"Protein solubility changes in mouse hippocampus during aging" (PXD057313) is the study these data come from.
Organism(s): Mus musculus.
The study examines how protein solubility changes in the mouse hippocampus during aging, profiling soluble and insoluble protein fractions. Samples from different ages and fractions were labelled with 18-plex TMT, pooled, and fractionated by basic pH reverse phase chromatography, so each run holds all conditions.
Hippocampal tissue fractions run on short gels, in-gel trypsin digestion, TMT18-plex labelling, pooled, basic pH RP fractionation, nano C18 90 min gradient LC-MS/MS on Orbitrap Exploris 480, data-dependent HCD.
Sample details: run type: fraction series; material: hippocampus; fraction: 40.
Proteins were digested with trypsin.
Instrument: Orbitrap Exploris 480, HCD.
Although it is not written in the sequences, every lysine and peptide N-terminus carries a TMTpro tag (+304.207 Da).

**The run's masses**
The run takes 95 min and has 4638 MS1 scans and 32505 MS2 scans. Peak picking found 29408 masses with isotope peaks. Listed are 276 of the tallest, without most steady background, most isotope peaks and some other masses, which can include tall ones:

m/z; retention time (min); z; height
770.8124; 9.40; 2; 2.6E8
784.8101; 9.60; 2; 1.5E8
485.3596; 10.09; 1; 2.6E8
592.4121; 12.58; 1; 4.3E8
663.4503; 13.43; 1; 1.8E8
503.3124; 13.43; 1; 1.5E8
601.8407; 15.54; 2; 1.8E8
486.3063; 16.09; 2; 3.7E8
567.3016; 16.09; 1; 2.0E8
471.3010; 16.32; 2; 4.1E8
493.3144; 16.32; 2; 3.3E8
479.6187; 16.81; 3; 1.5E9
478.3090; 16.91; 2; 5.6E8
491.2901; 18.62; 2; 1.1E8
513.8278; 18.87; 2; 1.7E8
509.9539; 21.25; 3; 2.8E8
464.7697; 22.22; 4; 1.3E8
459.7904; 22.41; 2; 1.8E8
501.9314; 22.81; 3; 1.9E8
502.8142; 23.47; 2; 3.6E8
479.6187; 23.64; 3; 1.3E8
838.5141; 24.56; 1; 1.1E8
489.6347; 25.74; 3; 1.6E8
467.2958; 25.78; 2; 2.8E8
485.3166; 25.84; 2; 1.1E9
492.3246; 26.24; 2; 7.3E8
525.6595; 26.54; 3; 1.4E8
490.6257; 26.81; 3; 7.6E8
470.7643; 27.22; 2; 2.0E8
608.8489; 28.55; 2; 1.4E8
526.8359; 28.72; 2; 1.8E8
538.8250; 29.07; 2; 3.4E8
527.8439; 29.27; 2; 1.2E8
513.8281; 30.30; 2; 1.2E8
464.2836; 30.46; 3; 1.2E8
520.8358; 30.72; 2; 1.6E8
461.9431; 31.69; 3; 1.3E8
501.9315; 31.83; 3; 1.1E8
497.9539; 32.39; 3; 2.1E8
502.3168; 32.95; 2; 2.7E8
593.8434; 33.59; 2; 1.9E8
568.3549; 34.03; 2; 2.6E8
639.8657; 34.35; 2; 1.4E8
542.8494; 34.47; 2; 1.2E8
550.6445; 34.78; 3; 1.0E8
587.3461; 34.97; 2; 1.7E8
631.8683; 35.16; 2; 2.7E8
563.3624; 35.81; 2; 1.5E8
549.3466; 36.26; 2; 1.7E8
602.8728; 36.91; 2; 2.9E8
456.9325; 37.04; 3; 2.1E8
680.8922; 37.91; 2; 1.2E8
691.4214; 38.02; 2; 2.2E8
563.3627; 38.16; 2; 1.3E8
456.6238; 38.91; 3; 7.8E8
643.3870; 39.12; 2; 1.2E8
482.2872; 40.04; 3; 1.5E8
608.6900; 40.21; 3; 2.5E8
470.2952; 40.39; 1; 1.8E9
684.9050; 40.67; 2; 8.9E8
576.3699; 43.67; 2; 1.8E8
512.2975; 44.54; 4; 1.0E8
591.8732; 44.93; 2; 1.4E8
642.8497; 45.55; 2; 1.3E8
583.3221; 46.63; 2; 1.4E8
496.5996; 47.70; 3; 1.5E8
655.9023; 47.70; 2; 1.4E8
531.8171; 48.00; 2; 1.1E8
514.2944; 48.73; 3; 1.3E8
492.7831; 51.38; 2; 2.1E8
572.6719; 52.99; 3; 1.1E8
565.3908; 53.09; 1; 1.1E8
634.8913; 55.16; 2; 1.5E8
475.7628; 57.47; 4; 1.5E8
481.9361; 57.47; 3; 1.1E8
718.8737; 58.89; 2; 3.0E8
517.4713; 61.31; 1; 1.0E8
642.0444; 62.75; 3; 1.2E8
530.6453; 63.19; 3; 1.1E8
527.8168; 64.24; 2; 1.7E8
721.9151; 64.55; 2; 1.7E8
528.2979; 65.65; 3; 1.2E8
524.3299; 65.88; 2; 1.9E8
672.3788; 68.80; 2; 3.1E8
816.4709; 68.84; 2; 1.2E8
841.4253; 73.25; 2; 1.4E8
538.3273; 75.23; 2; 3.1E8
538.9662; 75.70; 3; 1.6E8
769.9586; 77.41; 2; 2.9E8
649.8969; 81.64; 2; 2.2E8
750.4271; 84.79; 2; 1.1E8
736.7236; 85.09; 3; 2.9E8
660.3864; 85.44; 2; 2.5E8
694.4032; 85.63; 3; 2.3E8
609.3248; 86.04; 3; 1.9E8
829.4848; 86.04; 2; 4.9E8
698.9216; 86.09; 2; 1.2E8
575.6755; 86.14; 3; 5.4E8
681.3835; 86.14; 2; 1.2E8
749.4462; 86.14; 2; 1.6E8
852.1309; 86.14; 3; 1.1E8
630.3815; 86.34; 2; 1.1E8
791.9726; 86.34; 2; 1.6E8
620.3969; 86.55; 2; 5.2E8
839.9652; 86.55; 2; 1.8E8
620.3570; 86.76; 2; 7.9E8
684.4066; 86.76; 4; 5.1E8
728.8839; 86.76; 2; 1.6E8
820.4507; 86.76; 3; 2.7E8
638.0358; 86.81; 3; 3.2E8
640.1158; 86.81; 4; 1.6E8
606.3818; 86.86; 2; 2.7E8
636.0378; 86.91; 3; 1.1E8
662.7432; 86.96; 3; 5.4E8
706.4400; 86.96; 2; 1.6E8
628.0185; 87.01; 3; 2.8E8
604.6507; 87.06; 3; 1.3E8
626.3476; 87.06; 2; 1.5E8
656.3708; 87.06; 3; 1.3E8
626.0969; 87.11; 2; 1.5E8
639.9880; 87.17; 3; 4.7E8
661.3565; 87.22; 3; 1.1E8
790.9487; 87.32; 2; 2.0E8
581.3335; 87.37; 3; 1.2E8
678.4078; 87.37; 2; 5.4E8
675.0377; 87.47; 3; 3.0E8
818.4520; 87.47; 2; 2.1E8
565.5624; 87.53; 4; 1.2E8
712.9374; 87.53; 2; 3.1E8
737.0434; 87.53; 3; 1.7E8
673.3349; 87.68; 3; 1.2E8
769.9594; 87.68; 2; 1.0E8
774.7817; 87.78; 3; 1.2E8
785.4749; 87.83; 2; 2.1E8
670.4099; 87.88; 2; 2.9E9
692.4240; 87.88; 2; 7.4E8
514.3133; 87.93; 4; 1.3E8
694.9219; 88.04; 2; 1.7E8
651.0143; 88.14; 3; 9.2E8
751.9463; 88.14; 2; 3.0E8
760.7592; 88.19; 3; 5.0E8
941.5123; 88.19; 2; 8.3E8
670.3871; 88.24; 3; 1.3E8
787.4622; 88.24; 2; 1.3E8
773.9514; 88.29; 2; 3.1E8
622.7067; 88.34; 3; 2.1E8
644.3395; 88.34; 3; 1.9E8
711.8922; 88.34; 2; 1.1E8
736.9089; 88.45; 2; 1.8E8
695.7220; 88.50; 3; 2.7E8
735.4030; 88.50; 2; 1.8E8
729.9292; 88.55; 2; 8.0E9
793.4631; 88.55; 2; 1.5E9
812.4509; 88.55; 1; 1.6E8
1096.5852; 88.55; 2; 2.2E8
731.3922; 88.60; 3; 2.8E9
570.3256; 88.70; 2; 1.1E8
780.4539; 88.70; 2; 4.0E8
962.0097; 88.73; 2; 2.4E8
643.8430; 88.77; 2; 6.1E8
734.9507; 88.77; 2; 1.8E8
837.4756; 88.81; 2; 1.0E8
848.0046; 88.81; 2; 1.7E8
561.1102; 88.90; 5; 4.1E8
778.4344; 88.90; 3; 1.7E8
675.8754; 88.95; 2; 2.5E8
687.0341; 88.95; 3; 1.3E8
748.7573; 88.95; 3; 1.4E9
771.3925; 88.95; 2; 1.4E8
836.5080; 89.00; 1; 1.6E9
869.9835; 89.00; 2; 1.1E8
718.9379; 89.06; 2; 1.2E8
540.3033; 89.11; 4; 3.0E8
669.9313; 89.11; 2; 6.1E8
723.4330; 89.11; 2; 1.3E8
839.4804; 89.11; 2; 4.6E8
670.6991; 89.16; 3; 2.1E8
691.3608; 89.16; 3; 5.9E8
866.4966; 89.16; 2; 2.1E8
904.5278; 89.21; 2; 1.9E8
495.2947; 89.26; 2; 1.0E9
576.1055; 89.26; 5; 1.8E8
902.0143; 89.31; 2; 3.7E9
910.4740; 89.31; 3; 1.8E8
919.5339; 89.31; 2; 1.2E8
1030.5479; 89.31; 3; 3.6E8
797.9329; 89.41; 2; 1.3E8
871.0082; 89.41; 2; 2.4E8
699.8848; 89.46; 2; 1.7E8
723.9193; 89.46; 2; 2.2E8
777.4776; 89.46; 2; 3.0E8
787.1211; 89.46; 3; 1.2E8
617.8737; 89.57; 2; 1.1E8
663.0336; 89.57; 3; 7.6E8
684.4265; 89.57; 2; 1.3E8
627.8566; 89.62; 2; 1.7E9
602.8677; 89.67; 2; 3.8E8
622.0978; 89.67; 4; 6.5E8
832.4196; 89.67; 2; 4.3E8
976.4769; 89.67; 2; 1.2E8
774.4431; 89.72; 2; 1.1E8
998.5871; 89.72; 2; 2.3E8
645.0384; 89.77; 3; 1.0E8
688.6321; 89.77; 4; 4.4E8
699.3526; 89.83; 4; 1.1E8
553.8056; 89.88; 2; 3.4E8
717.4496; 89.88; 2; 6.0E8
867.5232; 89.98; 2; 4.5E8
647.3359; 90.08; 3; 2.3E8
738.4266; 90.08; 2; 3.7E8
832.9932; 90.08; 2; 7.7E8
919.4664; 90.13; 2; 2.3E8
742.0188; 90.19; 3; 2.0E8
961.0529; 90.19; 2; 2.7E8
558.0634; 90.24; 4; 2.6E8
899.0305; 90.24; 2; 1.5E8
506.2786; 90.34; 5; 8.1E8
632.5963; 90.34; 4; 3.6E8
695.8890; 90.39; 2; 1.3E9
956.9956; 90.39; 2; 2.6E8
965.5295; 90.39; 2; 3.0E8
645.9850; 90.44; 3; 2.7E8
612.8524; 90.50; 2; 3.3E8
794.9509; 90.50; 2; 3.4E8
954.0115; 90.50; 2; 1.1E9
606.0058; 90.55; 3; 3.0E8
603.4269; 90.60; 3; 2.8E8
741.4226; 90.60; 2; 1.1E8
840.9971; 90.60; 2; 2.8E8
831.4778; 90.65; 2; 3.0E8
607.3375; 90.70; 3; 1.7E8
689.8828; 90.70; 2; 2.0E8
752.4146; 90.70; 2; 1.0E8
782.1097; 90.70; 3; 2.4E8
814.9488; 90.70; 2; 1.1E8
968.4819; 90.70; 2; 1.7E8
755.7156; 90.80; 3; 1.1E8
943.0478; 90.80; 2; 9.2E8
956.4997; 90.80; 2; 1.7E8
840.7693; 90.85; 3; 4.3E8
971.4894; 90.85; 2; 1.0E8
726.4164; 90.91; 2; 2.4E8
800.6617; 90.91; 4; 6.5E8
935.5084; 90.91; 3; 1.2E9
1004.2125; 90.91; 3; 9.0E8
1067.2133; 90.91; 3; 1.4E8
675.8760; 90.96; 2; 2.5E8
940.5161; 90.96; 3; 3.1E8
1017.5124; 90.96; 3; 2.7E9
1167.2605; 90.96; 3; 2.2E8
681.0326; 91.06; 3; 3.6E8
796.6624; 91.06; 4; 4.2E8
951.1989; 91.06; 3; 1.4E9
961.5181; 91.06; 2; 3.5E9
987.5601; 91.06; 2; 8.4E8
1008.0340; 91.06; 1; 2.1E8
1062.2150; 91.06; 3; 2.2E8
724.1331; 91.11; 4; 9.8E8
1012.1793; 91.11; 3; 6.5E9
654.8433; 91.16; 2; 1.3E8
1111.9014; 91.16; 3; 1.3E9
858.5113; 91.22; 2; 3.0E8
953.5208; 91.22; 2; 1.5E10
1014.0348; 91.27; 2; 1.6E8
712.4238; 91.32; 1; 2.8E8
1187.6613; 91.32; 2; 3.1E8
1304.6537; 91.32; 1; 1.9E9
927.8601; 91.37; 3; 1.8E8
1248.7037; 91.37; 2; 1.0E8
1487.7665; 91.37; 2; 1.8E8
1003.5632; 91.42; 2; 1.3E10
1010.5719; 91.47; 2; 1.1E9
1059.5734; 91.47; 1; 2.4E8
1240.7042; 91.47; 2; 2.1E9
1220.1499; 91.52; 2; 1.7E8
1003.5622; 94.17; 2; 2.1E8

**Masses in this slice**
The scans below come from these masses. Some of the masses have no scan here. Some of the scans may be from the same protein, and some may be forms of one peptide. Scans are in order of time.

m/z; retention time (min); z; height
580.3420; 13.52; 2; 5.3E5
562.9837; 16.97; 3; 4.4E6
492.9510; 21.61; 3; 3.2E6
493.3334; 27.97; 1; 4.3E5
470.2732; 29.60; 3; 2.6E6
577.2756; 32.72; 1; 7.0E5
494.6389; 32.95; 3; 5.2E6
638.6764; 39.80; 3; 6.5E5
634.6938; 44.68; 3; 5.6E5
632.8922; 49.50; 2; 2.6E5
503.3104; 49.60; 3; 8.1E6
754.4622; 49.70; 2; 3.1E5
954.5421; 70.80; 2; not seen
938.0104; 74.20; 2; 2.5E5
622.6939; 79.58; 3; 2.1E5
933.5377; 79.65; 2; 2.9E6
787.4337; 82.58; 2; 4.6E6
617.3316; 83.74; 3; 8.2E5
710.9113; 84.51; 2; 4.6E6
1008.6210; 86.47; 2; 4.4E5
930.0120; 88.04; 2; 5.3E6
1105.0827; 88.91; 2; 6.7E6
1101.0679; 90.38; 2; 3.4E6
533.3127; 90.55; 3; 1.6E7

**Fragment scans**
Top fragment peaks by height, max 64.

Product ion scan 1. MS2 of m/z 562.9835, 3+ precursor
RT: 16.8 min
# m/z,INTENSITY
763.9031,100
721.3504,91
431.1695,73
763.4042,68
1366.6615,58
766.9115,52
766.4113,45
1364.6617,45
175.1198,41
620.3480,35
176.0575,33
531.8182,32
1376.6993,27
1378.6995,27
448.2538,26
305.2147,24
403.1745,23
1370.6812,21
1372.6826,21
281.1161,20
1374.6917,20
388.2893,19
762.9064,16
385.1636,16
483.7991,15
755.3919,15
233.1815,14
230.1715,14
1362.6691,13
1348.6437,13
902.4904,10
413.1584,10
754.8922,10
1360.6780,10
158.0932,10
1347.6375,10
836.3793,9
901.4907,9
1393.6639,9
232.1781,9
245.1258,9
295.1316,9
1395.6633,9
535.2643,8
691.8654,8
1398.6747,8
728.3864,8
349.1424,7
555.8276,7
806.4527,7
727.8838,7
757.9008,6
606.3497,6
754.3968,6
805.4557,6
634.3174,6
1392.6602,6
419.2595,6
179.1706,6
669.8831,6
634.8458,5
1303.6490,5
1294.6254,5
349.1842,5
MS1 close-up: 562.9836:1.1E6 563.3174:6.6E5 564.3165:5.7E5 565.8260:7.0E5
Peak labels:
  175.1198 y1
  349.1842 y3
  448.2538 y4
  634.3174 y6
  721.3504 y7
  836.3793 y8
  634.8458 y9 2+
  419.2595 b1
  483.7991 b3 2+
  555.8276 b5 2+
  620.3480 b6 2+
  669.8831 b7 2+
  158.0932 y1-NH3
  245.1258 y2-NH3
  305.2147 intact tag
First choice: NKDSGEVSSR (0.99)
From: Calcium uptake protein 1, mitochondrial (Micu1, Q8VCX5)

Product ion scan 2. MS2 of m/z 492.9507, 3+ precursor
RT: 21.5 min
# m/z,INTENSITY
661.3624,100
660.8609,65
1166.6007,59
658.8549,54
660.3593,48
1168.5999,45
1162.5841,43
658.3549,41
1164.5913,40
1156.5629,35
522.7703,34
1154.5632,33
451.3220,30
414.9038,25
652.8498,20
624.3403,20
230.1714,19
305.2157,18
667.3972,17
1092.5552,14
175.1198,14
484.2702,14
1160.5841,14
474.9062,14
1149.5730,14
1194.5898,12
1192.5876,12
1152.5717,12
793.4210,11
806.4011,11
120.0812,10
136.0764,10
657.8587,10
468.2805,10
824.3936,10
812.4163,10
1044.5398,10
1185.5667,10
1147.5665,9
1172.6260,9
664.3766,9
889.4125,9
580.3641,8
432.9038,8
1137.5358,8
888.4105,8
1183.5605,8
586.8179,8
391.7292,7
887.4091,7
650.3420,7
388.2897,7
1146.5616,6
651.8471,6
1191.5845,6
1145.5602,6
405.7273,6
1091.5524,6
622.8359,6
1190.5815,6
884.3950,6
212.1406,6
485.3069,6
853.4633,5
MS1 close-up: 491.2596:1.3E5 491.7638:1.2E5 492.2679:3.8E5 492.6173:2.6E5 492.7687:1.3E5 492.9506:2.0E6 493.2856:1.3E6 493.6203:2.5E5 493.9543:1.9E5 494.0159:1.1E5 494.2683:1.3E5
Peak labels:
  451.3220 y1
  580.3641 y2
  667.3972 y3
  853.4633 y5
  468.2805 b1
  405.7273 b4 2+
  664.3766 b3-NH3
  793.4210 b4-NH3
  136.0764 Y immonium
  305.2157 intact tag
First choice: YRGESEK (0.90)
From: Katanin p60 ATPase-containing subunit A-like 1 (Katnal1, Q8K0T4) (or a close relative)

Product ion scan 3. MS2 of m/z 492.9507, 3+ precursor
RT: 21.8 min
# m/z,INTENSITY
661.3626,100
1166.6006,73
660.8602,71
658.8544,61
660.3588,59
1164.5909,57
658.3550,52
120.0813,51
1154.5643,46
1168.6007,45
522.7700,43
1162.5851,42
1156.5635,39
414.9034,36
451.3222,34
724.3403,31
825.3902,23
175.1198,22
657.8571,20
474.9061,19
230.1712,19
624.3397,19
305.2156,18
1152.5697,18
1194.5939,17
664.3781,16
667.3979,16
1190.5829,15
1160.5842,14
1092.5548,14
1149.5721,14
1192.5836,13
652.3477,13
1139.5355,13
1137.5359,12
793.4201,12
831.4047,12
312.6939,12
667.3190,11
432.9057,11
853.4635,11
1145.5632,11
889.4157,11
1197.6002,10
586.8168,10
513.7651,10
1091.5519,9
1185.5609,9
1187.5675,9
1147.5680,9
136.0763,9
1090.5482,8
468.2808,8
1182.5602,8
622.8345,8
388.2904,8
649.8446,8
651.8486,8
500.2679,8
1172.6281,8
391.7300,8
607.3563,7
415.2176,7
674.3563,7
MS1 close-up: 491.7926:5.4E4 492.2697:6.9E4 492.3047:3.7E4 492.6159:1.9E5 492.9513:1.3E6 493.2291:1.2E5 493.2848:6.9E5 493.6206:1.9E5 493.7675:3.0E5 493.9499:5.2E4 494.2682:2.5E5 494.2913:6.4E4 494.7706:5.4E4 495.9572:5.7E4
The same precursor as scan 2 and at about the same time. Shared peaks include that scan's b1, y1, y3 and y5.
Peak labels:
  451.3222 y1
  667.3979 y3
  853.4635 y5
  468.2808 b1
  312.6939 b2 2+
  513.7651 b6 2+
  607.3563 b2-NH3
  664.3781 b3-NH3
  793.4201 b4-NH3
  136.0763 Y immonium
  305.2156 intact tag
First choice: YRGESEK (0.85)
From: Katanin p60 ATPase-containing subunit A-like 1 (Katnal1, Q8K0T4) (or a close relative)

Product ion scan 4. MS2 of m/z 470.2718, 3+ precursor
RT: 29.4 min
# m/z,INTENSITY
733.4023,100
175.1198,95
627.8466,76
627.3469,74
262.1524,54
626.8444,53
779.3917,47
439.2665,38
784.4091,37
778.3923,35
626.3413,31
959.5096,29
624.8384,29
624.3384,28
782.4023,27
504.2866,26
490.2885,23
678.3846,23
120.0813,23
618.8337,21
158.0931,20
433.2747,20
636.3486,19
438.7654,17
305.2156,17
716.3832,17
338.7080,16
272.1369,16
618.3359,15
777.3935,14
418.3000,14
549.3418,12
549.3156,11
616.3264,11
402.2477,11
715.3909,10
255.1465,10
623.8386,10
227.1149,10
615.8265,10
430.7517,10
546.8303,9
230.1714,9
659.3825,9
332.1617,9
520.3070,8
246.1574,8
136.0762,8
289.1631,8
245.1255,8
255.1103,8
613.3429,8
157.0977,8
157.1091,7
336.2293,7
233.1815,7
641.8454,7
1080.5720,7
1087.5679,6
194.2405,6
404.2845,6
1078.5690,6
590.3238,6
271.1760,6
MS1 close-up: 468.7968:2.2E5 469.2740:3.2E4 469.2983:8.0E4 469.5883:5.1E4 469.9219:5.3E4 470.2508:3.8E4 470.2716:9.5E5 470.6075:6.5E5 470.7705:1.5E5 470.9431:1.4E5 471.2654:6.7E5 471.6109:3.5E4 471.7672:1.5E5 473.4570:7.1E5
Peak labels:
  175.1198 y1
  289.1631 y2
  402.2477 y3
  549.3156 y4
  636.3486 y5
  733.4023 y6
  433.2747 b1
  520.3070 b2
  338.7080 b3 2+
  430.7517 b5 2+
  504.2866 b6 2+
  157.1091 y1-H2O
  158.0931 y1-NH3
  272.1369 y2-NH3
  618.3359 y5-H2O
  715.3909 y6-H2O
  959.5096 y8-NH3
  659.3825 b3-NH3
  332.1617 int PSF
  120.0813 F immonium
  305.2156 intact tag
First choice: QSRPSFINR (0.99)
From: Tumor protein p63-regulated gene 1-like protein (Tprg1l, Q9DBS2)

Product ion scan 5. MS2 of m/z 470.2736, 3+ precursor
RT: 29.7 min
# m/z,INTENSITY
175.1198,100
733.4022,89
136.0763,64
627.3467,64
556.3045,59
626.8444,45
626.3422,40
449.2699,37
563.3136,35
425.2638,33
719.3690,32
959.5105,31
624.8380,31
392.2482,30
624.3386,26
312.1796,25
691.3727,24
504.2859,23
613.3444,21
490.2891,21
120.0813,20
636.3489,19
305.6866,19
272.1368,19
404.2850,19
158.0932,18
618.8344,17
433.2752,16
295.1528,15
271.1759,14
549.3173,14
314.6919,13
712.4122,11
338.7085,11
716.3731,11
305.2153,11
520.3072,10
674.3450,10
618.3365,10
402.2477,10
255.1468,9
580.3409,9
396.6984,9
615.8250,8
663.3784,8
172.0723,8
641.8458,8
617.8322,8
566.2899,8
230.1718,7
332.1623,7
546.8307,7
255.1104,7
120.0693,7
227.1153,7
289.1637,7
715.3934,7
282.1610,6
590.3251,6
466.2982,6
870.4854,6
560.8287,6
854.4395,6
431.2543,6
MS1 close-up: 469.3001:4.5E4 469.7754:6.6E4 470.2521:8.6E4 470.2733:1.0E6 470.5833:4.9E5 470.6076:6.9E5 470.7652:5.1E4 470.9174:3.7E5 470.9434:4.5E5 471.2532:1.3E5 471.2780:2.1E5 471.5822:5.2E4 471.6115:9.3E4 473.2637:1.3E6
The same precursor as scan 4 and at about the same time. Shared peaks include that scan's b3 2+, b6 2+, y1, y2, y3, y4, y5 and y6.
Peak labels:
  175.1198 y1
  289.1637 y2
  402.2477 y3
  549.3173 y4
  636.3489 y5
  733.4022 y6
  433.2752 b1
  520.3072 b2
  338.7085 b3 2+
  504.2859 b6 2+
  560.8287 b7 2+
  158.0932 y1-NH3
  272.1368 y2-NH3
  618.3365 y5-H2O
  715.3934 y6-H2O
  716.3731 y6-NH3
  959.5105 y8-NH3
  332.1623 int PSF
  120.0813 F immonium
  305.2153 intact tag
First choice: QSRPSFINR (0.99)
From: Tumor protein p63-regulated gene 1-like protein (Tprg1l, Q9DBS2)
Probably mixed in: SGNQYMLHR, charge 3, m/z 470.58; its peaks: y2 312.1796, y3 425.2638, b2 449.2699, y4 556.3045, b3 563.3136, b4 691.3727, y5 719.3690, b5 854.4395

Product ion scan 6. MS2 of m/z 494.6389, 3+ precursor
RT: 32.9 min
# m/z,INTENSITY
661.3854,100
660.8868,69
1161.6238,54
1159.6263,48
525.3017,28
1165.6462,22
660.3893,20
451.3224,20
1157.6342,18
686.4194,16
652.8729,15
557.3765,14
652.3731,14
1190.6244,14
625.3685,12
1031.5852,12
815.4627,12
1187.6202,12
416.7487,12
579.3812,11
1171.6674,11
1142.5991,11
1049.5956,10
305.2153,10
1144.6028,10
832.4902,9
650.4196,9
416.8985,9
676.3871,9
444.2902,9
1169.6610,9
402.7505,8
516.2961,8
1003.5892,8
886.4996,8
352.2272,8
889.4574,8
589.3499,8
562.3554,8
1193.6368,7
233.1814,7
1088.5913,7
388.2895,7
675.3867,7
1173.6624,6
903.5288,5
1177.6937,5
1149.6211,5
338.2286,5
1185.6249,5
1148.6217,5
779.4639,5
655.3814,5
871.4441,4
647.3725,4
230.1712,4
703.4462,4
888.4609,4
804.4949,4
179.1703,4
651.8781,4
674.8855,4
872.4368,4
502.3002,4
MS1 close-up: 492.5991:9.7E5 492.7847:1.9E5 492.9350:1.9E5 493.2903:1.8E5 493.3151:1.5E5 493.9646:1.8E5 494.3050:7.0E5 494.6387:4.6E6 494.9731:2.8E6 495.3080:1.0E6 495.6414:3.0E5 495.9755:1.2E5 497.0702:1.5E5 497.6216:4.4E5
Peak labels:
  451.3224 y1
  579.3812 y2
  650.4196 y3
  779.4639 y4
  703.4462 b3
  352.2272 b3 2+
  832.4902 b4
  416.7487 b4 2+
  903.5288 b5
  1031.5852 b6
  516.2961 b6 2+
  562.3554 y2-NH3
  1003.5892 y6-H2O
  557.3765 b2-NH3
  686.4194 b3-NH3
  815.4627 b4-NH3
  886.4996 b5-NH3
  804.4949 a4
  305.2153 intact tag
First choice: RLEEAQK (0.98)
From: 1-phosphatidylinositol 4,5-bisphosphate phosphodiesterase beta-3 (Plcb3, P51432)

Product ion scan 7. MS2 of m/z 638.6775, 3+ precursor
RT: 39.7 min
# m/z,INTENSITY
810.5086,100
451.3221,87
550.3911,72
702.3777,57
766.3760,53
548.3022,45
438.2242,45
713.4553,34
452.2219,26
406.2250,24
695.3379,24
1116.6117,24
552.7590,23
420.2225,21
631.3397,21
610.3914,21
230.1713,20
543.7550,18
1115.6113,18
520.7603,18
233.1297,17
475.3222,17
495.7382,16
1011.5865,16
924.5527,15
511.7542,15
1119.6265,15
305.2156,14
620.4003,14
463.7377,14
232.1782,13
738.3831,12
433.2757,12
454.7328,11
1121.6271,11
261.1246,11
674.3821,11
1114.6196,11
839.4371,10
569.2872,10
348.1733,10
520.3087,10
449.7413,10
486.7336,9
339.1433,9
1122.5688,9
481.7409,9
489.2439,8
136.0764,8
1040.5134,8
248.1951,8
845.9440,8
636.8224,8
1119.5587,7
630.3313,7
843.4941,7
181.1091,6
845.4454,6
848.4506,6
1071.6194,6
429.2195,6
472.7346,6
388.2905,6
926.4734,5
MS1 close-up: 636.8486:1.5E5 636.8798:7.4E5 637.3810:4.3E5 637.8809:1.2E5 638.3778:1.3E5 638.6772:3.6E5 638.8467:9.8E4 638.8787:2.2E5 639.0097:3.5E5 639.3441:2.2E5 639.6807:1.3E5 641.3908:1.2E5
Peak labels:
  451.3221 y1
  550.3911 y2
  713.4553 y3
  810.5086 y4
  924.5527 y5
  1011.5865 y6
  433.2757 b1
  548.3022 b2
  695.3379 b3
  766.3760 b4
  452.2219 b5 2+
  495.7382 b6 2+
  552.7590 b7 2+
  631.3397 b3-CH4SO
  702.3777 b4-CH4SO
  839.4371 b5-CH4SO
  926.4734 b6-CH4SO
  486.7336 b6-H2O 2+
  1040.5134 b7-CH4SO
  543.7550 b7-H2O 2+
  520.3087 a2
  738.3831 a4
  233.1297 int PY-CO
  261.1246 int PY
  339.1433 int HSN
  136.0764 Y immonium
  305.2156 intact tag
First choice: QDM(+15.99)AHSNPYVK (0.99)
From: Synaptotagmin-17 (Syt17, Q920M7)

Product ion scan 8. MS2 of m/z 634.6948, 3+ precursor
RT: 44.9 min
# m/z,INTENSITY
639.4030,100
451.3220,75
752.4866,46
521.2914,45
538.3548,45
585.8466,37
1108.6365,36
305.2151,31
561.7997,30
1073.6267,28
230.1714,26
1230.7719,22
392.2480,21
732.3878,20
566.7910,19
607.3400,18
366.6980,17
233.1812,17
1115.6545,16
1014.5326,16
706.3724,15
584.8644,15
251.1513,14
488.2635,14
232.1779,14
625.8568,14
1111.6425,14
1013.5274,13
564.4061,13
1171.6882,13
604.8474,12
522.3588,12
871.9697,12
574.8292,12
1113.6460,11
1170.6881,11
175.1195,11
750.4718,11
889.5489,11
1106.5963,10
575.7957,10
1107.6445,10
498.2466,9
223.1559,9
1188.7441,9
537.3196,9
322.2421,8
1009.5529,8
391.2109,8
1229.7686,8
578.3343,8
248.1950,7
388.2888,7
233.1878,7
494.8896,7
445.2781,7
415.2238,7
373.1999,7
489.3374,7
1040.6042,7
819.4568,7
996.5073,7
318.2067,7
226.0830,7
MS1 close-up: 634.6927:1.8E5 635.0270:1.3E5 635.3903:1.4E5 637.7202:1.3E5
Peak labels:
  451.3220 y1
  538.3548 y2
  639.4030 y3
  752.4866 y4
  889.5489 y5
  445.2781 y5 2+
  1073.6267 y7
  537.3196 y7 2+
  1170.6881 y8
  585.8466 y8 2+
  392.2480 b1
  521.2914 b2
  732.3878 b4
  1013.5274 b7
  575.7957 b8 2+
  625.8568 y9-NH3 2+
  996.5073 b7-NH3
  566.7910 b8-H2O 2+
  607.3400 a3
  223.1559 int HL-CO
  251.1513 int HL
  305.2151 intact tag
  1014.5326 b7 M+1
  1171.6882 y8 M+1
First choice: SENPPPSHLTSK (0.99)
From: G protein-regulated inducer of neurite outgrowth 3 (Gprin3, Q8BWS5)

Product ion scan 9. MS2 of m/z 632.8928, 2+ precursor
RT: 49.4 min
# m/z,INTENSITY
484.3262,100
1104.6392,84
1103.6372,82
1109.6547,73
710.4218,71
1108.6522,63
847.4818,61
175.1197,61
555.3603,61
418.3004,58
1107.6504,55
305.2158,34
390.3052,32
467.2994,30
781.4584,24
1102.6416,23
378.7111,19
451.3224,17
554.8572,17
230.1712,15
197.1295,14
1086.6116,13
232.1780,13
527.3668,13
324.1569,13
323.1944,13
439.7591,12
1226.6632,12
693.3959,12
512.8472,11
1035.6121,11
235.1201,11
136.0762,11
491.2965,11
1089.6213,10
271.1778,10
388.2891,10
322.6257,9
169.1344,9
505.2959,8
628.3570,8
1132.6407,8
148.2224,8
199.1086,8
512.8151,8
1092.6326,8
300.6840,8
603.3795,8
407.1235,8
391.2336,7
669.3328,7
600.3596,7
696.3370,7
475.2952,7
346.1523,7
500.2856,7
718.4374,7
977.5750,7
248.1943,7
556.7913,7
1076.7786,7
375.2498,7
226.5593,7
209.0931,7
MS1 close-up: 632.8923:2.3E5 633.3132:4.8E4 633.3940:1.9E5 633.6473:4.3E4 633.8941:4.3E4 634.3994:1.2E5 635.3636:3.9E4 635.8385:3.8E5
Peak labels:
  175.1197 y1
  484.3262 y4
  710.4218 y6
  847.4818 y7
  418.3004 b1
  555.3603 b2
  781.4584 b4
  391.2336 b4 2+
  439.7591 b5 2+
  977.5750 b6
  271.1778 y2-NH3
  467.2994 y4-NH3
  693.3959 y6-NH3
  390.3052 a1
  527.3668 a2
  169.1344 int PV-CO
  197.1295 int PV
  235.1201 int HP
  324.1569 int PEP
  305.2158 intact tag
First choice: IHPEPVIR (0.98)
From: Myotubularin-related protein 5 (Sbf1, Q6ZPE2)

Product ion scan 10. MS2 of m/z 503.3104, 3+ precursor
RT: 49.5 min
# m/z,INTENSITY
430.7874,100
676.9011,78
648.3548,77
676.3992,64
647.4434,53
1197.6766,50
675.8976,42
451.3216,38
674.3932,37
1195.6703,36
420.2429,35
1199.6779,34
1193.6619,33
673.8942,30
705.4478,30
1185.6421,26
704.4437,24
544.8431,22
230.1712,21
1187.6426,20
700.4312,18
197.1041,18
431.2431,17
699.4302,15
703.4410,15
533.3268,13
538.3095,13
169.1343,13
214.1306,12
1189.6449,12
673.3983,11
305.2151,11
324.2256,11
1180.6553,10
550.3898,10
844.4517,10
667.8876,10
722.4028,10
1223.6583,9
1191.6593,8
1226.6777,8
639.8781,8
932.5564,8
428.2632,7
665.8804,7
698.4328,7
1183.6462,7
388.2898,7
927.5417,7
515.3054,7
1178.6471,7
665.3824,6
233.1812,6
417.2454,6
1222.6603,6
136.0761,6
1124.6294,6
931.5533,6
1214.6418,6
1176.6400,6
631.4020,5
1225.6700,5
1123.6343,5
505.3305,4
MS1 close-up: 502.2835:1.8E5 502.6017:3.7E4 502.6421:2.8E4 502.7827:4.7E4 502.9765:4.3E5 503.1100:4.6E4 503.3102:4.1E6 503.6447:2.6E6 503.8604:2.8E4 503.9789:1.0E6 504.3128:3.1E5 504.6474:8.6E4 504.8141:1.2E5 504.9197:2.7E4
Peak labels:
  451.3216 y1
  550.3898 y2
  647.4434 y3
  324.2256 y3 2+
  430.7874 y5 2+
  544.8431 y7 2+
  420.2429 b1
  533.3268 b2
  648.3548 b3
  431.2431 b5 2+
  844.4517 b5-NH3
  505.3305 a2
  305.2151 intact tag
First choice: DIDGRPVK (0.99)
From: Dehydrogenase/reductase SDR family member 1 (Dhrs1, Q99L04)

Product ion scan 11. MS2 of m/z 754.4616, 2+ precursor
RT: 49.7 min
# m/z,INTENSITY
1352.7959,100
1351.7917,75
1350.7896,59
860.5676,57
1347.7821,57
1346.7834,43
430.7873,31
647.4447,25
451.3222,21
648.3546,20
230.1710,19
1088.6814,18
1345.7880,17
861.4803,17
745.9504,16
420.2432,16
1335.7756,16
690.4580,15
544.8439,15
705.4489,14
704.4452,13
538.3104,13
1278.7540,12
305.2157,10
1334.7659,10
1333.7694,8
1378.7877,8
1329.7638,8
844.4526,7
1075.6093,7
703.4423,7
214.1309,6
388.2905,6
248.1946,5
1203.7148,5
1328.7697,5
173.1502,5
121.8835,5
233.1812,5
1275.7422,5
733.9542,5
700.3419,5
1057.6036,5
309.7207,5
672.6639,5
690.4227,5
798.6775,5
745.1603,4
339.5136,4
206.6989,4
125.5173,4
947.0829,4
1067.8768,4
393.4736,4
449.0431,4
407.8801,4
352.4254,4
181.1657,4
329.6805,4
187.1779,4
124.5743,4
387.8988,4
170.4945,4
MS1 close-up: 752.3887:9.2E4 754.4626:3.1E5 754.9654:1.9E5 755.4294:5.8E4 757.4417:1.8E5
Same neutral mass as scan 10, in a different charge state and at about the same time. Shared peaks include that scan's b1, b3, y1, y3, y5 2+ and y7 2+.
Peak labels:
  451.3222 y1
  647.4447 y3
  860.5676 y5
  430.7873 y5 2+
  1088.6814 y7
  544.8439 y7 2+
  420.2432 b1
  648.3546 b3
  861.4803 b5
  1057.6036 b7
  844.4526 b5-NH3
  745.9504 p-NH3 2+
  305.2157 intact tag
First choice: DIDGRPVK (0.65)
From: Dehydrogenase/reductase SDR family member 1 (Dhrs1, Q99L04), if the peptide is right

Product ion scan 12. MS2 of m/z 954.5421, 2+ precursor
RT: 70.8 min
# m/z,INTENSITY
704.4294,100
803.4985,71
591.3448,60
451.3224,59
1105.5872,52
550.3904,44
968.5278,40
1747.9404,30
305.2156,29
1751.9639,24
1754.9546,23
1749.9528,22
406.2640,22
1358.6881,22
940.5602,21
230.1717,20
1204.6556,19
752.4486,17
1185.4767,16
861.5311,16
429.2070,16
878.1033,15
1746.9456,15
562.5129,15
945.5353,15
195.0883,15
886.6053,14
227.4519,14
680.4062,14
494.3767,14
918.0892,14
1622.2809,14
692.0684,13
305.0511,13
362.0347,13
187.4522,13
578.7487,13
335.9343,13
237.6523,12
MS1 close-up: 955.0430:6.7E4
Peak labels:
  451.3224 y1
  550.3904 y2
  752.4486 y4
  968.5278 y6
  1105.5872 y7
  1204.6556 y8
  406.2640 b1
  591.3448 b3
  704.4294 b4
  803.4985 b5
  940.5602 b6
  1358.6881 b10
  945.5353 p-H2O 2+
  305.2156 intact tag
First choice: TNALVHSESDVK (0.99)
From: Gamma-aminobutyric acid receptor subunit alpha-4 (Gabra4, Q9D6F4)

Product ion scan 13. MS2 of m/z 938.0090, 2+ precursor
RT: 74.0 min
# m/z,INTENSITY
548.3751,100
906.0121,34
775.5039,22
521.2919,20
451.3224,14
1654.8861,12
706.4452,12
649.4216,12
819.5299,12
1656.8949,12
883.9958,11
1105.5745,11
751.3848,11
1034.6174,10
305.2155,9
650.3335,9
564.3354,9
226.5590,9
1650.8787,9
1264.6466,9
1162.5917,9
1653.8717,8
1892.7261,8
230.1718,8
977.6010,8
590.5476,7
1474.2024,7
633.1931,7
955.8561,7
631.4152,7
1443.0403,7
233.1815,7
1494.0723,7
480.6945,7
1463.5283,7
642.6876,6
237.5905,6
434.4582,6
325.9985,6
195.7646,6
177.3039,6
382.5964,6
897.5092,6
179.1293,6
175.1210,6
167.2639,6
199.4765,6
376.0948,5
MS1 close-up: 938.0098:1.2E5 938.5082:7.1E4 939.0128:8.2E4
Peak labels:
  451.3224 y1
  548.3751 y2
  649.4216 y3
  706.4452 y4
  819.5299 y5
  977.6010 y7
  521.2919 b2
  650.3335 b3
  751.3848 b4
  631.4152 y3-H2O
  1105.5745 b8-CH4SO
  1162.5917 b9-CH4SO
  906.0121 p-CH4SO 2+
  305.2155 intact tag
First choice: TDETM(+15.99)GTLGTPK (0.99)
From: Aftiphilin (Aftph, Q80WT5)

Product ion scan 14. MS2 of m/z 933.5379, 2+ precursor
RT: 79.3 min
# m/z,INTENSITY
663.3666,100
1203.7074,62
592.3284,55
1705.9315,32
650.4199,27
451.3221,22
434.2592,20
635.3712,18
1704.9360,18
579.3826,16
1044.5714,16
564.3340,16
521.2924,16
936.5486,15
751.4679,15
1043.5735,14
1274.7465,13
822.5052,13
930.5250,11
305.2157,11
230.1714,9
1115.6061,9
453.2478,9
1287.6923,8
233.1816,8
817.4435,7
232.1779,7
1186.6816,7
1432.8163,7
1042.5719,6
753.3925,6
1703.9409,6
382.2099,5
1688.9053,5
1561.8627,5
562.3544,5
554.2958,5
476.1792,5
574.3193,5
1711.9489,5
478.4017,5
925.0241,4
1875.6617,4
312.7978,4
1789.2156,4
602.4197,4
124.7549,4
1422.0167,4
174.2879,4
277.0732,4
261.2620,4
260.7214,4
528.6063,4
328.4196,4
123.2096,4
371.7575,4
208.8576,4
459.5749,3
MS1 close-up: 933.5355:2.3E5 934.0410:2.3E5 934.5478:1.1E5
Peak labels:
  451.3221 y1
  579.3826 y2
  650.4199 y3
  751.4679 y4
  822.5052 y5
  936.5486 y6
  1203.7074 y9
  1274.7465 y10
  1432.8163 y12
  434.2592 b1
  521.2924 b2
  592.3284 b3
  663.3666 b4
  817.4435 b6
  930.5250 b7
  1044.5714 b8
  1115.6061 b9
  1287.6923 b11
  562.3544 y2-NH3
  1186.6816 y9-NH3
  574.3193 b3-H2O
  564.3340 a3
  635.3712 a4
  925.0241 p-NH3 2+
  382.2099 int PGLN
  453.2478 int PGLNA
  554.2958 int PGLNAT
  305.2157 intact tag
First choice: ESAAPGLNATAQK (0.99)
From: G protein-regulated inducer of neurite outgrowth 3 (Gprin3, Q8BWS5)

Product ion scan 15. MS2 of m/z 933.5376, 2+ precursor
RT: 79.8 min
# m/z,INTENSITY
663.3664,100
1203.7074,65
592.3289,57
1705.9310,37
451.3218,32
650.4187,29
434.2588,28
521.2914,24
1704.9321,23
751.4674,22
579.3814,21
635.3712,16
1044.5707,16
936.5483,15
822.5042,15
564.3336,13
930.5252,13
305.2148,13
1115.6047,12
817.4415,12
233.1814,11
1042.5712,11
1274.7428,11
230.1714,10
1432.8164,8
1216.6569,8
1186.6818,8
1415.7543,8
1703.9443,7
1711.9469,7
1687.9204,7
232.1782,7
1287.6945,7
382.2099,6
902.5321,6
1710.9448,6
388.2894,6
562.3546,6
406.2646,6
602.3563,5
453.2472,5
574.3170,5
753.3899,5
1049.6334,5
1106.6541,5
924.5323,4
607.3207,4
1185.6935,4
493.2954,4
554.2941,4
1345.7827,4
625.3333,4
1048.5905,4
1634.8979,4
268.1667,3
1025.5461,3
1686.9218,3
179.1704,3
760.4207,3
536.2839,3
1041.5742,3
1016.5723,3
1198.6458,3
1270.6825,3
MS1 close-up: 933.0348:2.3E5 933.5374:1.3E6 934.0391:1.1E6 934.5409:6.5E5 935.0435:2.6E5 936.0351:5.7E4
The same precursor as scan 14. Shared peaks include that scan's y2, y3, y4, y5, y6, y9, y10 and y12.
Peak labels:
  451.3218 y1
  579.3814 y2
  650.4187 y3
  751.4674 y4
  822.5042 y5
  936.5483 y6
  1049.6334 y7
  1106.6541 y8
  1203.7074 y9
  602.3563 y9 2+
  1274.7428 y10
  1345.7827 y11
  1432.8164 y12
  434.2588 b1
  521.2914 b2
  592.3289 b3
  663.3664 b4
  760.4207 b5
  817.4415 b6
  930.5252 b7
  1044.5707 b8
  1115.6047 b9
  1216.6569 b10
  1287.6945 b11
  1415.7543 b12
  562.3546 y2-NH3
  1185.6935 y9-H2O
  1186.6818 y9-NH3
  574.3170 b3-H2O
  1198.6458 b10-H2O
  406.2646 a1
  493.2954 a2
  564.3336 a3
  635.3712 a4
  902.5321 a7
  1016.5723 a8
  924.5323 p-H2O 2+
  268.1667 int PGL
  382.2099 int PGLN
  453.2472 int PGLNA
  554.2941 int PGLNAT
  305.2148 intact tag
First choice: ESAAPGLNATAQK (0.99)
From: G protein-regulated inducer of neurite outgrowth 3 (Gprin3, Q8BWS5)

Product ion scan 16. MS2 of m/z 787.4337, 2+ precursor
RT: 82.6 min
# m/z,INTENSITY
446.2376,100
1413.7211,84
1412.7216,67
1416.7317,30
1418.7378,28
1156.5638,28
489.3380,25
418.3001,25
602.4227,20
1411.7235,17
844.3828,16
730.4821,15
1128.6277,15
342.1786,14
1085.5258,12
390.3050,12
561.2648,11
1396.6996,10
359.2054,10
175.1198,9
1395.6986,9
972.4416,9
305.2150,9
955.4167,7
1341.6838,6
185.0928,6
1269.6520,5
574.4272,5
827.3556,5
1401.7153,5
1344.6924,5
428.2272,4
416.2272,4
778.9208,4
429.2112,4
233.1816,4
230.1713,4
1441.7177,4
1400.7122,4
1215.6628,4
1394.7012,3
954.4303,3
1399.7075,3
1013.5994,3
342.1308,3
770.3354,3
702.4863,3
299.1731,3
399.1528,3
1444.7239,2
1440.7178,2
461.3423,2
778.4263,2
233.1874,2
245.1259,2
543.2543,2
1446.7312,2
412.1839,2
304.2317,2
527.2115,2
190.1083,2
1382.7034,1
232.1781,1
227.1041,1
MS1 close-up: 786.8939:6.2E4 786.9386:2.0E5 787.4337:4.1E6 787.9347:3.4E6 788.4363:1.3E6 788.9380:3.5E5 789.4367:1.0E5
Peak labels:
  175.1198 y1
  359.2054 y3
  446.2376 y4
  561.2648 y5
  844.3828 y8
  972.4416 y9
  1085.5258 y10
  1156.5638 y11
  418.3001 b1
  489.3380 b2
  602.4227 b3
  730.4821 b4
  1013.5994 b7
  1128.6277 b8
  1215.6628 b9
  245.1259 y2-NH3
  342.1786 y3-NH3
  428.2272 y4-H2O
  429.2112 y4-NH3
  770.3354 y7-NH3
  827.3556 y8-NH3
  954.4303 y9-H2O
  955.4167 y9-NH3
  390.3050 a1
  461.3423 a2
  574.4272 a3
  702.4863 a4
  778.4263 p-H2O 2+
  778.9208 p-NH3 2+
  185.0928 int SP
  227.1041 int PE
  299.1731 int IQG
  342.1308 int PED
  399.1528 int GPED
  412.1839 int QGPE
  305.2150 intact tag
First choice: LAIQGPEDSPSR (0.99)
From: Myeloid leukemia factor 2 (Mlf2, Q99KX1)

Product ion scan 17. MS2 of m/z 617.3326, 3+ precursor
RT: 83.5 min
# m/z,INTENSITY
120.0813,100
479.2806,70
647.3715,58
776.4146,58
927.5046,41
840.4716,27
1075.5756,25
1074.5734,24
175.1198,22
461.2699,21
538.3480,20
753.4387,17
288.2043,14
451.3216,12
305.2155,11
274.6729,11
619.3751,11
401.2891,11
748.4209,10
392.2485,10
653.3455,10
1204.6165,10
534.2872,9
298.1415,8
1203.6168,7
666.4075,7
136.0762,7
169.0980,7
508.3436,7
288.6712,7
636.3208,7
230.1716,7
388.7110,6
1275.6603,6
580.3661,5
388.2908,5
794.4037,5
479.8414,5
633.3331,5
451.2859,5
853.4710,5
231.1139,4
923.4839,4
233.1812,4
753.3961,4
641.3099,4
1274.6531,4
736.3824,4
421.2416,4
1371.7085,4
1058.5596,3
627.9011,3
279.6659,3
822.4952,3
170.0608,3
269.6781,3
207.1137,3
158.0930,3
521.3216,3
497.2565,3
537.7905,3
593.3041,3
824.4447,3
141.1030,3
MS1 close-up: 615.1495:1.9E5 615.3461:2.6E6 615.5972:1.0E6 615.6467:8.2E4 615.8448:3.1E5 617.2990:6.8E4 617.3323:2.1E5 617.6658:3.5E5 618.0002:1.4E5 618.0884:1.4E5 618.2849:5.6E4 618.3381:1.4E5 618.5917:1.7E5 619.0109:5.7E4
Peak labels:
  175.1198 y1
  288.2043 y2
  401.2891 y3
  538.3480 y4
  269.6781 y4 2+
  666.4075 y5
  753.4387 y6
  840.4716 y7
  927.5046 y8
  1074.5734 y9
  537.7905 y9 2+
  1203.6168 y10
  1274.6531 y11
  1371.7085 y12
  392.2485 b1
  479.2806 b2
  647.3715 b4
  776.4146 b5
  923.4839 b6
  158.0930 y1-NH3
  521.3216 y4-NH3
  593.3041 y10-H2O 2+
  461.2699 b2-H2O
  451.2859 a2
  619.3751 a4
  748.4209 a5
  141.1030 int PA-CO
  169.0980 int PA
  298.1415 int PAE
  120.0813 F immonium
  305.2155 intact tag
  1075.5756 y9 M+1
  1204.6165 y10 M+1
First choice: SSPAEFSSSQHLLR (0.99)
From: GRB2-associated-binding protein 2 (Gab2, Q9Z1S8)

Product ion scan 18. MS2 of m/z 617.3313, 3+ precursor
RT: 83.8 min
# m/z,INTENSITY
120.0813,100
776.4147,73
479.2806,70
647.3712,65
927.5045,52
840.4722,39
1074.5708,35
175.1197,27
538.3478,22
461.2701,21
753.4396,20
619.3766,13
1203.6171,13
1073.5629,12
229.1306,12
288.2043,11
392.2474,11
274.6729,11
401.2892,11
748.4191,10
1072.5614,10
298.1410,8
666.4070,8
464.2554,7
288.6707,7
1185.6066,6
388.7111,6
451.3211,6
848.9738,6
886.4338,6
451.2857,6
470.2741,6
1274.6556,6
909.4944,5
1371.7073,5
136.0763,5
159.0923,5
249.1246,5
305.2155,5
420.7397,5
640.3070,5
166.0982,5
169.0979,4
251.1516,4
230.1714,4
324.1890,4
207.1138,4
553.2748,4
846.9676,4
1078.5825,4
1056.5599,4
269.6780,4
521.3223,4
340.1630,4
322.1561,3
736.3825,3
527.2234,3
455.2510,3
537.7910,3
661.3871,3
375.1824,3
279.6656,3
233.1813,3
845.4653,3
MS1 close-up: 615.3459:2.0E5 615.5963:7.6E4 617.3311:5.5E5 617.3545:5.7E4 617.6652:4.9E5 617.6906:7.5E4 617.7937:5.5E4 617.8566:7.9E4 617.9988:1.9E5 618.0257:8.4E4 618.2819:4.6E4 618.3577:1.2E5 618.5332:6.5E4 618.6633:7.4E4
Same precursor as scan 17 and at about the same time. Shared peaks include scan 17's y6, y7, y8, y9, y9 2+, y10, y11 and y12.
Peak labels:
  175.1197 y1
  288.2043 y2
  401.2892 y3
  538.3478 y4
  269.6780 y4 2+
  666.4070 y5
  753.4396 y6
  840.4722 y7
  420.7397 y7 2+
  927.5045 y8
  464.2554 y8 2+
  1074.5708 y9
  537.7910 y9 2+
  1203.6171 y10
  1274.6556 y11
  1371.7073 y12
  392.2474 b1
  479.2806 b2
  647.3712 b4
  776.4147 b5
  521.3223 y4-NH3
  909.4944 y8-H2O
  455.2510 y8-H2O 2+
  1056.5599 y9-H2O
  1185.6066 y10-H2O
  461.2701 b2-H2O
  451.2857 a2
  619.3766 a4
  748.4191 a5
  169.0979 int PA
  251.1516 int HL
  298.1410 int PAE
  120.0813 F immonium
  305.2155 intact tag
First choice: SSPAEFSSSQHLLR (0.99)
From: GRB2-associated-binding protein 2 (Gab2, Q9Z1S8)

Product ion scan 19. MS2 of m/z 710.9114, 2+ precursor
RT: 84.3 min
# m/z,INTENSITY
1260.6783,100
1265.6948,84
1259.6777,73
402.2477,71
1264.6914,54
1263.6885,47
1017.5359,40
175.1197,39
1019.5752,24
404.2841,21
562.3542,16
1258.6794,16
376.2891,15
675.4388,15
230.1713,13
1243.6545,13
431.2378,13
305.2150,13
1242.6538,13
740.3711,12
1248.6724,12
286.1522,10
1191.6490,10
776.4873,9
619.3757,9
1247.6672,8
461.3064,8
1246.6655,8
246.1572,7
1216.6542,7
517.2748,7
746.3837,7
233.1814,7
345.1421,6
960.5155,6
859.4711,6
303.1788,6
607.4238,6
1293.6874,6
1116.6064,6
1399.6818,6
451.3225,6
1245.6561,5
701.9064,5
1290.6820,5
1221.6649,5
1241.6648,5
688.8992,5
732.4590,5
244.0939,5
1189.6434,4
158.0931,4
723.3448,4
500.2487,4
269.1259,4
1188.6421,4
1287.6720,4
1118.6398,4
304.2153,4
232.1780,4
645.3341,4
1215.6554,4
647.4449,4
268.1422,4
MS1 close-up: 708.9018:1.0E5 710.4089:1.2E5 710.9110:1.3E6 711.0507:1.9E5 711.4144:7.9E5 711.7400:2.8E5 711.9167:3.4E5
Peak labels:
  175.1197 y1
  303.1788 y2
  402.2477 y3
  517.2748 y4
  645.3341 y5
  746.3837 y6
  859.4711 y7
  960.5155 y8
  1017.5359 y9
  404.2841 b1
  461.3064 b2
  562.3542 b3
  675.4388 b4
  776.4873 b5
  1019.5752 b7
  1118.6398 b8
  158.0931 y1-NH3
  286.1522 y2-NH3
  500.2487 y4-NH3
  376.2891 a1
  647.4449 a4
  701.9064 p-H2O 2+
  345.1421 int TQD
  305.2150 intact tag
First choice: VGTLTQDVQR (0.99)
From: Gamma-aminobutyric acid type B receptor subunit 2 (Gabbr2, Q80T41)

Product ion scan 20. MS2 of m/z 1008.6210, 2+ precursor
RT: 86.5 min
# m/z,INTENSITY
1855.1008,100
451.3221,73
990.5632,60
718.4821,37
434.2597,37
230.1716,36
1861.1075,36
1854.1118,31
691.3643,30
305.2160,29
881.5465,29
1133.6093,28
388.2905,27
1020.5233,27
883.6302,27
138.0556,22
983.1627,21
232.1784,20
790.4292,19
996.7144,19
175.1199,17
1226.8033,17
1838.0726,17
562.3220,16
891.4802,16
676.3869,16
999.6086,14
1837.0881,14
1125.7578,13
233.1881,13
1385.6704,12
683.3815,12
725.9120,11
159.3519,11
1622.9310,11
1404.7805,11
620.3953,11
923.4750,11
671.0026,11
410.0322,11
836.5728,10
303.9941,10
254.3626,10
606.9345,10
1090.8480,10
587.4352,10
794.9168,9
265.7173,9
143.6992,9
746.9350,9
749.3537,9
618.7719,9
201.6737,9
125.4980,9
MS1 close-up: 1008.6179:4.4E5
Peak labels:
  451.3221 y1
  883.6302 y2
  996.7144 y3
  1125.7578 y4
  1226.8033 y5
  434.2597 b1
  562.3220 b2
  691.3643 b3
  790.4292 b4
  891.4802 b5
  1020.5233 b6
  1133.6093 b7
  999.6086 p-H2O 2+
  305.2160 intact tag
First choice: EQEVTELKK (0.99)
From: Myosin-14 (Myh14, Q6URW6)

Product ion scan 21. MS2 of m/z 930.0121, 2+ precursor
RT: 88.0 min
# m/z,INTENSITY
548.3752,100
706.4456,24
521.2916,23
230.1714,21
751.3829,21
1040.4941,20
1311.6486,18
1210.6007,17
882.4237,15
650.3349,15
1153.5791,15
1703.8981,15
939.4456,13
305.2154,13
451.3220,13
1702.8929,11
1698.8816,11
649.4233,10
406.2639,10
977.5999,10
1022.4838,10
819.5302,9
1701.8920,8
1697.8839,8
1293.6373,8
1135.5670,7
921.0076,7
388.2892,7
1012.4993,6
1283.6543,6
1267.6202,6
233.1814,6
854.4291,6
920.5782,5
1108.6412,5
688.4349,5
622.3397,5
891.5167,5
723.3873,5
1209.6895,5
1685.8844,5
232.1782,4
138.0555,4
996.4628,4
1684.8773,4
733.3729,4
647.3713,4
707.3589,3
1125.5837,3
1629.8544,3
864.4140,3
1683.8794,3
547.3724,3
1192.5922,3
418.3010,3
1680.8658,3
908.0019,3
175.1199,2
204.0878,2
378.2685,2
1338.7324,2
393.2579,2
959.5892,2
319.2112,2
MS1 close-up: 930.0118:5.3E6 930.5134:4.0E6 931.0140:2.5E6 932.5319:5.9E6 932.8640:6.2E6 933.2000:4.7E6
Relative to scan 13, the neutral mass is about 15.99 Da lighter. Shared peaks include scan 13's b3, b4, y1, y2, y3, y4, y5 and y7.
Peak labels:
  451.3220 y1
  548.3752 y2
  649.4233 y3
  706.4456 y4
  819.5302 y5
  920.5782 y6
  977.5999 y7
  1108.6412 y8
  1209.6895 y9
  1338.7324 y10
  406.2639 b1
  521.2916 b2
  650.3349 b3
  751.3829 b4
  882.4237 b5
  939.4456 b6
  1040.4941 b7
  1153.5791 b8
  1210.6007 b9
  1311.6486 b10
  688.4349 y4-H2O
  959.5892 y7-H2O
  733.3729 b4-H2O
  864.4140 b5-H2O
  1022.4838 b7-H2O
  1135.5670 b8-H2O
  1192.5922 b9-H2O
  1293.6373 b10-H2O
  378.2685 a1
  622.3397 a3
  723.3873 a4
  854.4291 a5
  1012.4993 a7
  1125.5837 a8
  1283.6543 a10
  921.0076 p-H2O 2+
  305.2154 intact tag
First choice: TDETMGTLGTPK (0.99)
From: Aftiphilin (Aftph, Q80WT5)

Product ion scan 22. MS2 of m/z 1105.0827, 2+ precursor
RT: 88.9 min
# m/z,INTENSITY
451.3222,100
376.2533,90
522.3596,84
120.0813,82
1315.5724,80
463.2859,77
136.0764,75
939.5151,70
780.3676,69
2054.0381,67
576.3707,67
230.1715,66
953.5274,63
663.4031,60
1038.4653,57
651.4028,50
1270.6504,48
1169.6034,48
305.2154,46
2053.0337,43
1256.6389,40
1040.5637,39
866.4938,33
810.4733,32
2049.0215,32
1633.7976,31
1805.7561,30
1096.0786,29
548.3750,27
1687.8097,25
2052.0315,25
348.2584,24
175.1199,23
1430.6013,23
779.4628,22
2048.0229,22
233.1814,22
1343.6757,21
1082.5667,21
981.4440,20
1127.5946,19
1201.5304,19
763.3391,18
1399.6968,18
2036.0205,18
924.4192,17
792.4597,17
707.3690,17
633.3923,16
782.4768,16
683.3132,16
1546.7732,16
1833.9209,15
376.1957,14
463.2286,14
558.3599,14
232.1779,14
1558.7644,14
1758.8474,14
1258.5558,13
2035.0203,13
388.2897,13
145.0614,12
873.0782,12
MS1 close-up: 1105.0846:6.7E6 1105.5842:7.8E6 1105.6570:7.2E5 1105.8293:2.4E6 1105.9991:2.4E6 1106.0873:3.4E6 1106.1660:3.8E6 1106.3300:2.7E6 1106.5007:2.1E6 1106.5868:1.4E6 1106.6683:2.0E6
Peak labels:
  451.3222 y1
  522.3596 y2
  651.4028 y3
  779.4628 y4
  866.4938 y5
  953.5274 y6
  1082.5667 y7
  1169.6034 y8
  1270.6504 y9
  1399.6968 y10
  1546.7732 y11
  1633.7976 y12
  1833.9209 y14
  376.2533 b1
  463.2859 b2
  576.3707 b3
  663.4031 b4
  810.4733 b5
  939.5151 b6
  1040.5637 b7
  1127.5946 b8
  1256.6389 b9
  1343.6757 b10
  1558.7644 b12
  1687.8097 b13
  1758.8474 b14
  633.3923 y3-H2O
  558.3599 b3-H2O
  792.4597 b5-H2O
  348.2584 a1
  548.3750 a3
  782.4768 a5
  1096.0786 p-H2O 2+
  120.0813 F immonium
  305.2154 intact tag
First choice: ASLSFETSESSQEAK (0.99)
From: Inositol hexakisphosphate kinase 1 (Ip6k1, Q6PD10)

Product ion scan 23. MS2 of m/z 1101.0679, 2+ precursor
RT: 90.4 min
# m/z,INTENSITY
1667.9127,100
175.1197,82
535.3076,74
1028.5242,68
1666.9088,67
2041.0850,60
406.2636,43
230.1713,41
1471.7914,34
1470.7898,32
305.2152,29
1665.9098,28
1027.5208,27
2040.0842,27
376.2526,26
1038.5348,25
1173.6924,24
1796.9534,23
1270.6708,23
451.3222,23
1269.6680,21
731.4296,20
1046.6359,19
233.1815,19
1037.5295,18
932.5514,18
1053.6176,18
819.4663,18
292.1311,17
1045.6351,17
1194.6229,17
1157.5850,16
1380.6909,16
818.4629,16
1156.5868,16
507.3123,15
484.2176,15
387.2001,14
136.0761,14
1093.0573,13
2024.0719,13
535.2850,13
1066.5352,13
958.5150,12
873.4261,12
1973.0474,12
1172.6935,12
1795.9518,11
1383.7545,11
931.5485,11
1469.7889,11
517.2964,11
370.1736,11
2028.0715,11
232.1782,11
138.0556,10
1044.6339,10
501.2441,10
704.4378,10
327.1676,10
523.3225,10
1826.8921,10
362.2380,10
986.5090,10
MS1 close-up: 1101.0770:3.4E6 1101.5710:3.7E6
Peak labels:
  175.1197 y1
  535.2850 y5
  1037.5295 y9
  376.2526 b1
  523.3225 b2
  136.0761 Y immonium
  305.2152 intact tag
First choice: AFNNAGEGVPLYESATTR (0.90)
From: Netrin receptor DCC (Dcc, P70211)

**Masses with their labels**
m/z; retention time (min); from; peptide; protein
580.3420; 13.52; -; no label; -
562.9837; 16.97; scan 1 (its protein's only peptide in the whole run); NKDSGEVSSR; Micu1 (rests on one peptide)
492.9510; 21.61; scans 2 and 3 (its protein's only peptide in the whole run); YRGESEK; Katnal1 (or a close relative) (rests on one peptide)
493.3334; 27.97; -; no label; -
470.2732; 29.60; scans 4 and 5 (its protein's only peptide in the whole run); QSRPSFINR; Tprg1l (rests on one peptide)
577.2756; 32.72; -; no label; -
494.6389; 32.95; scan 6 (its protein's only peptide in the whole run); RLEEAQK; Plcb3 (rests on one peptide)
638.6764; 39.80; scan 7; QDM(+15.99)AHSNPYVK; Syt17
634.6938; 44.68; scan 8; SENPPPSHLTSK; Gprin3
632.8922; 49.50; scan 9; IHPEPVIR; Sbf1
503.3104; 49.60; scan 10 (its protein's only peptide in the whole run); DIDGRPVK; Dhrs1 (rests on one peptide)
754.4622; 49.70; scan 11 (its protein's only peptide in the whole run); DIDGRPVK (uncertain); Dhrs1, if the peptide is right (rests on one peptide)
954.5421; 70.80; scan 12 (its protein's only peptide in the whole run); TNALVHSESDVK; Gabra4 (rests on one peptide)
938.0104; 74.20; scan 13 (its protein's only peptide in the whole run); TDETM(+15.99)GTLGTPK; Aftph (rests on one peptide)
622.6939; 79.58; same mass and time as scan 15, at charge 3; ESAAPGLNATAQK; Gprin3
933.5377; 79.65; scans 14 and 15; ESAAPGLNATAQK; Gprin3
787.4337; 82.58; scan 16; LAIQGPEDSPSR; Mlf2
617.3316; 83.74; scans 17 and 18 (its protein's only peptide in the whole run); SSPAEFSSSQHLLR; Gab2 (rests on one peptide)
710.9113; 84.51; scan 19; VGTLTQDVQR; Gabbr2
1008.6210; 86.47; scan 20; EQEVTELKK; Myh14
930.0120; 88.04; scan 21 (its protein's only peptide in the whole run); TDETMGTLGTPK; Aftph (rests on one peptide)
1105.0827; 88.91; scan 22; ASLSFETSESSQEAK; Ip6k1
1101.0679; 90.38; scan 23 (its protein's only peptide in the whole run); AFNNAGEGVPLYESATTR; Dcc (rests on one peptide)
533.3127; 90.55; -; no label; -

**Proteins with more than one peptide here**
- Scans 8, 14 and 15: 2 peptides of G protein-regulated inducer of neurite outgrowth 3 (Gprin3, Q8BWS5). These scans cover residues 105-117 and 253-264 of its 763 residues.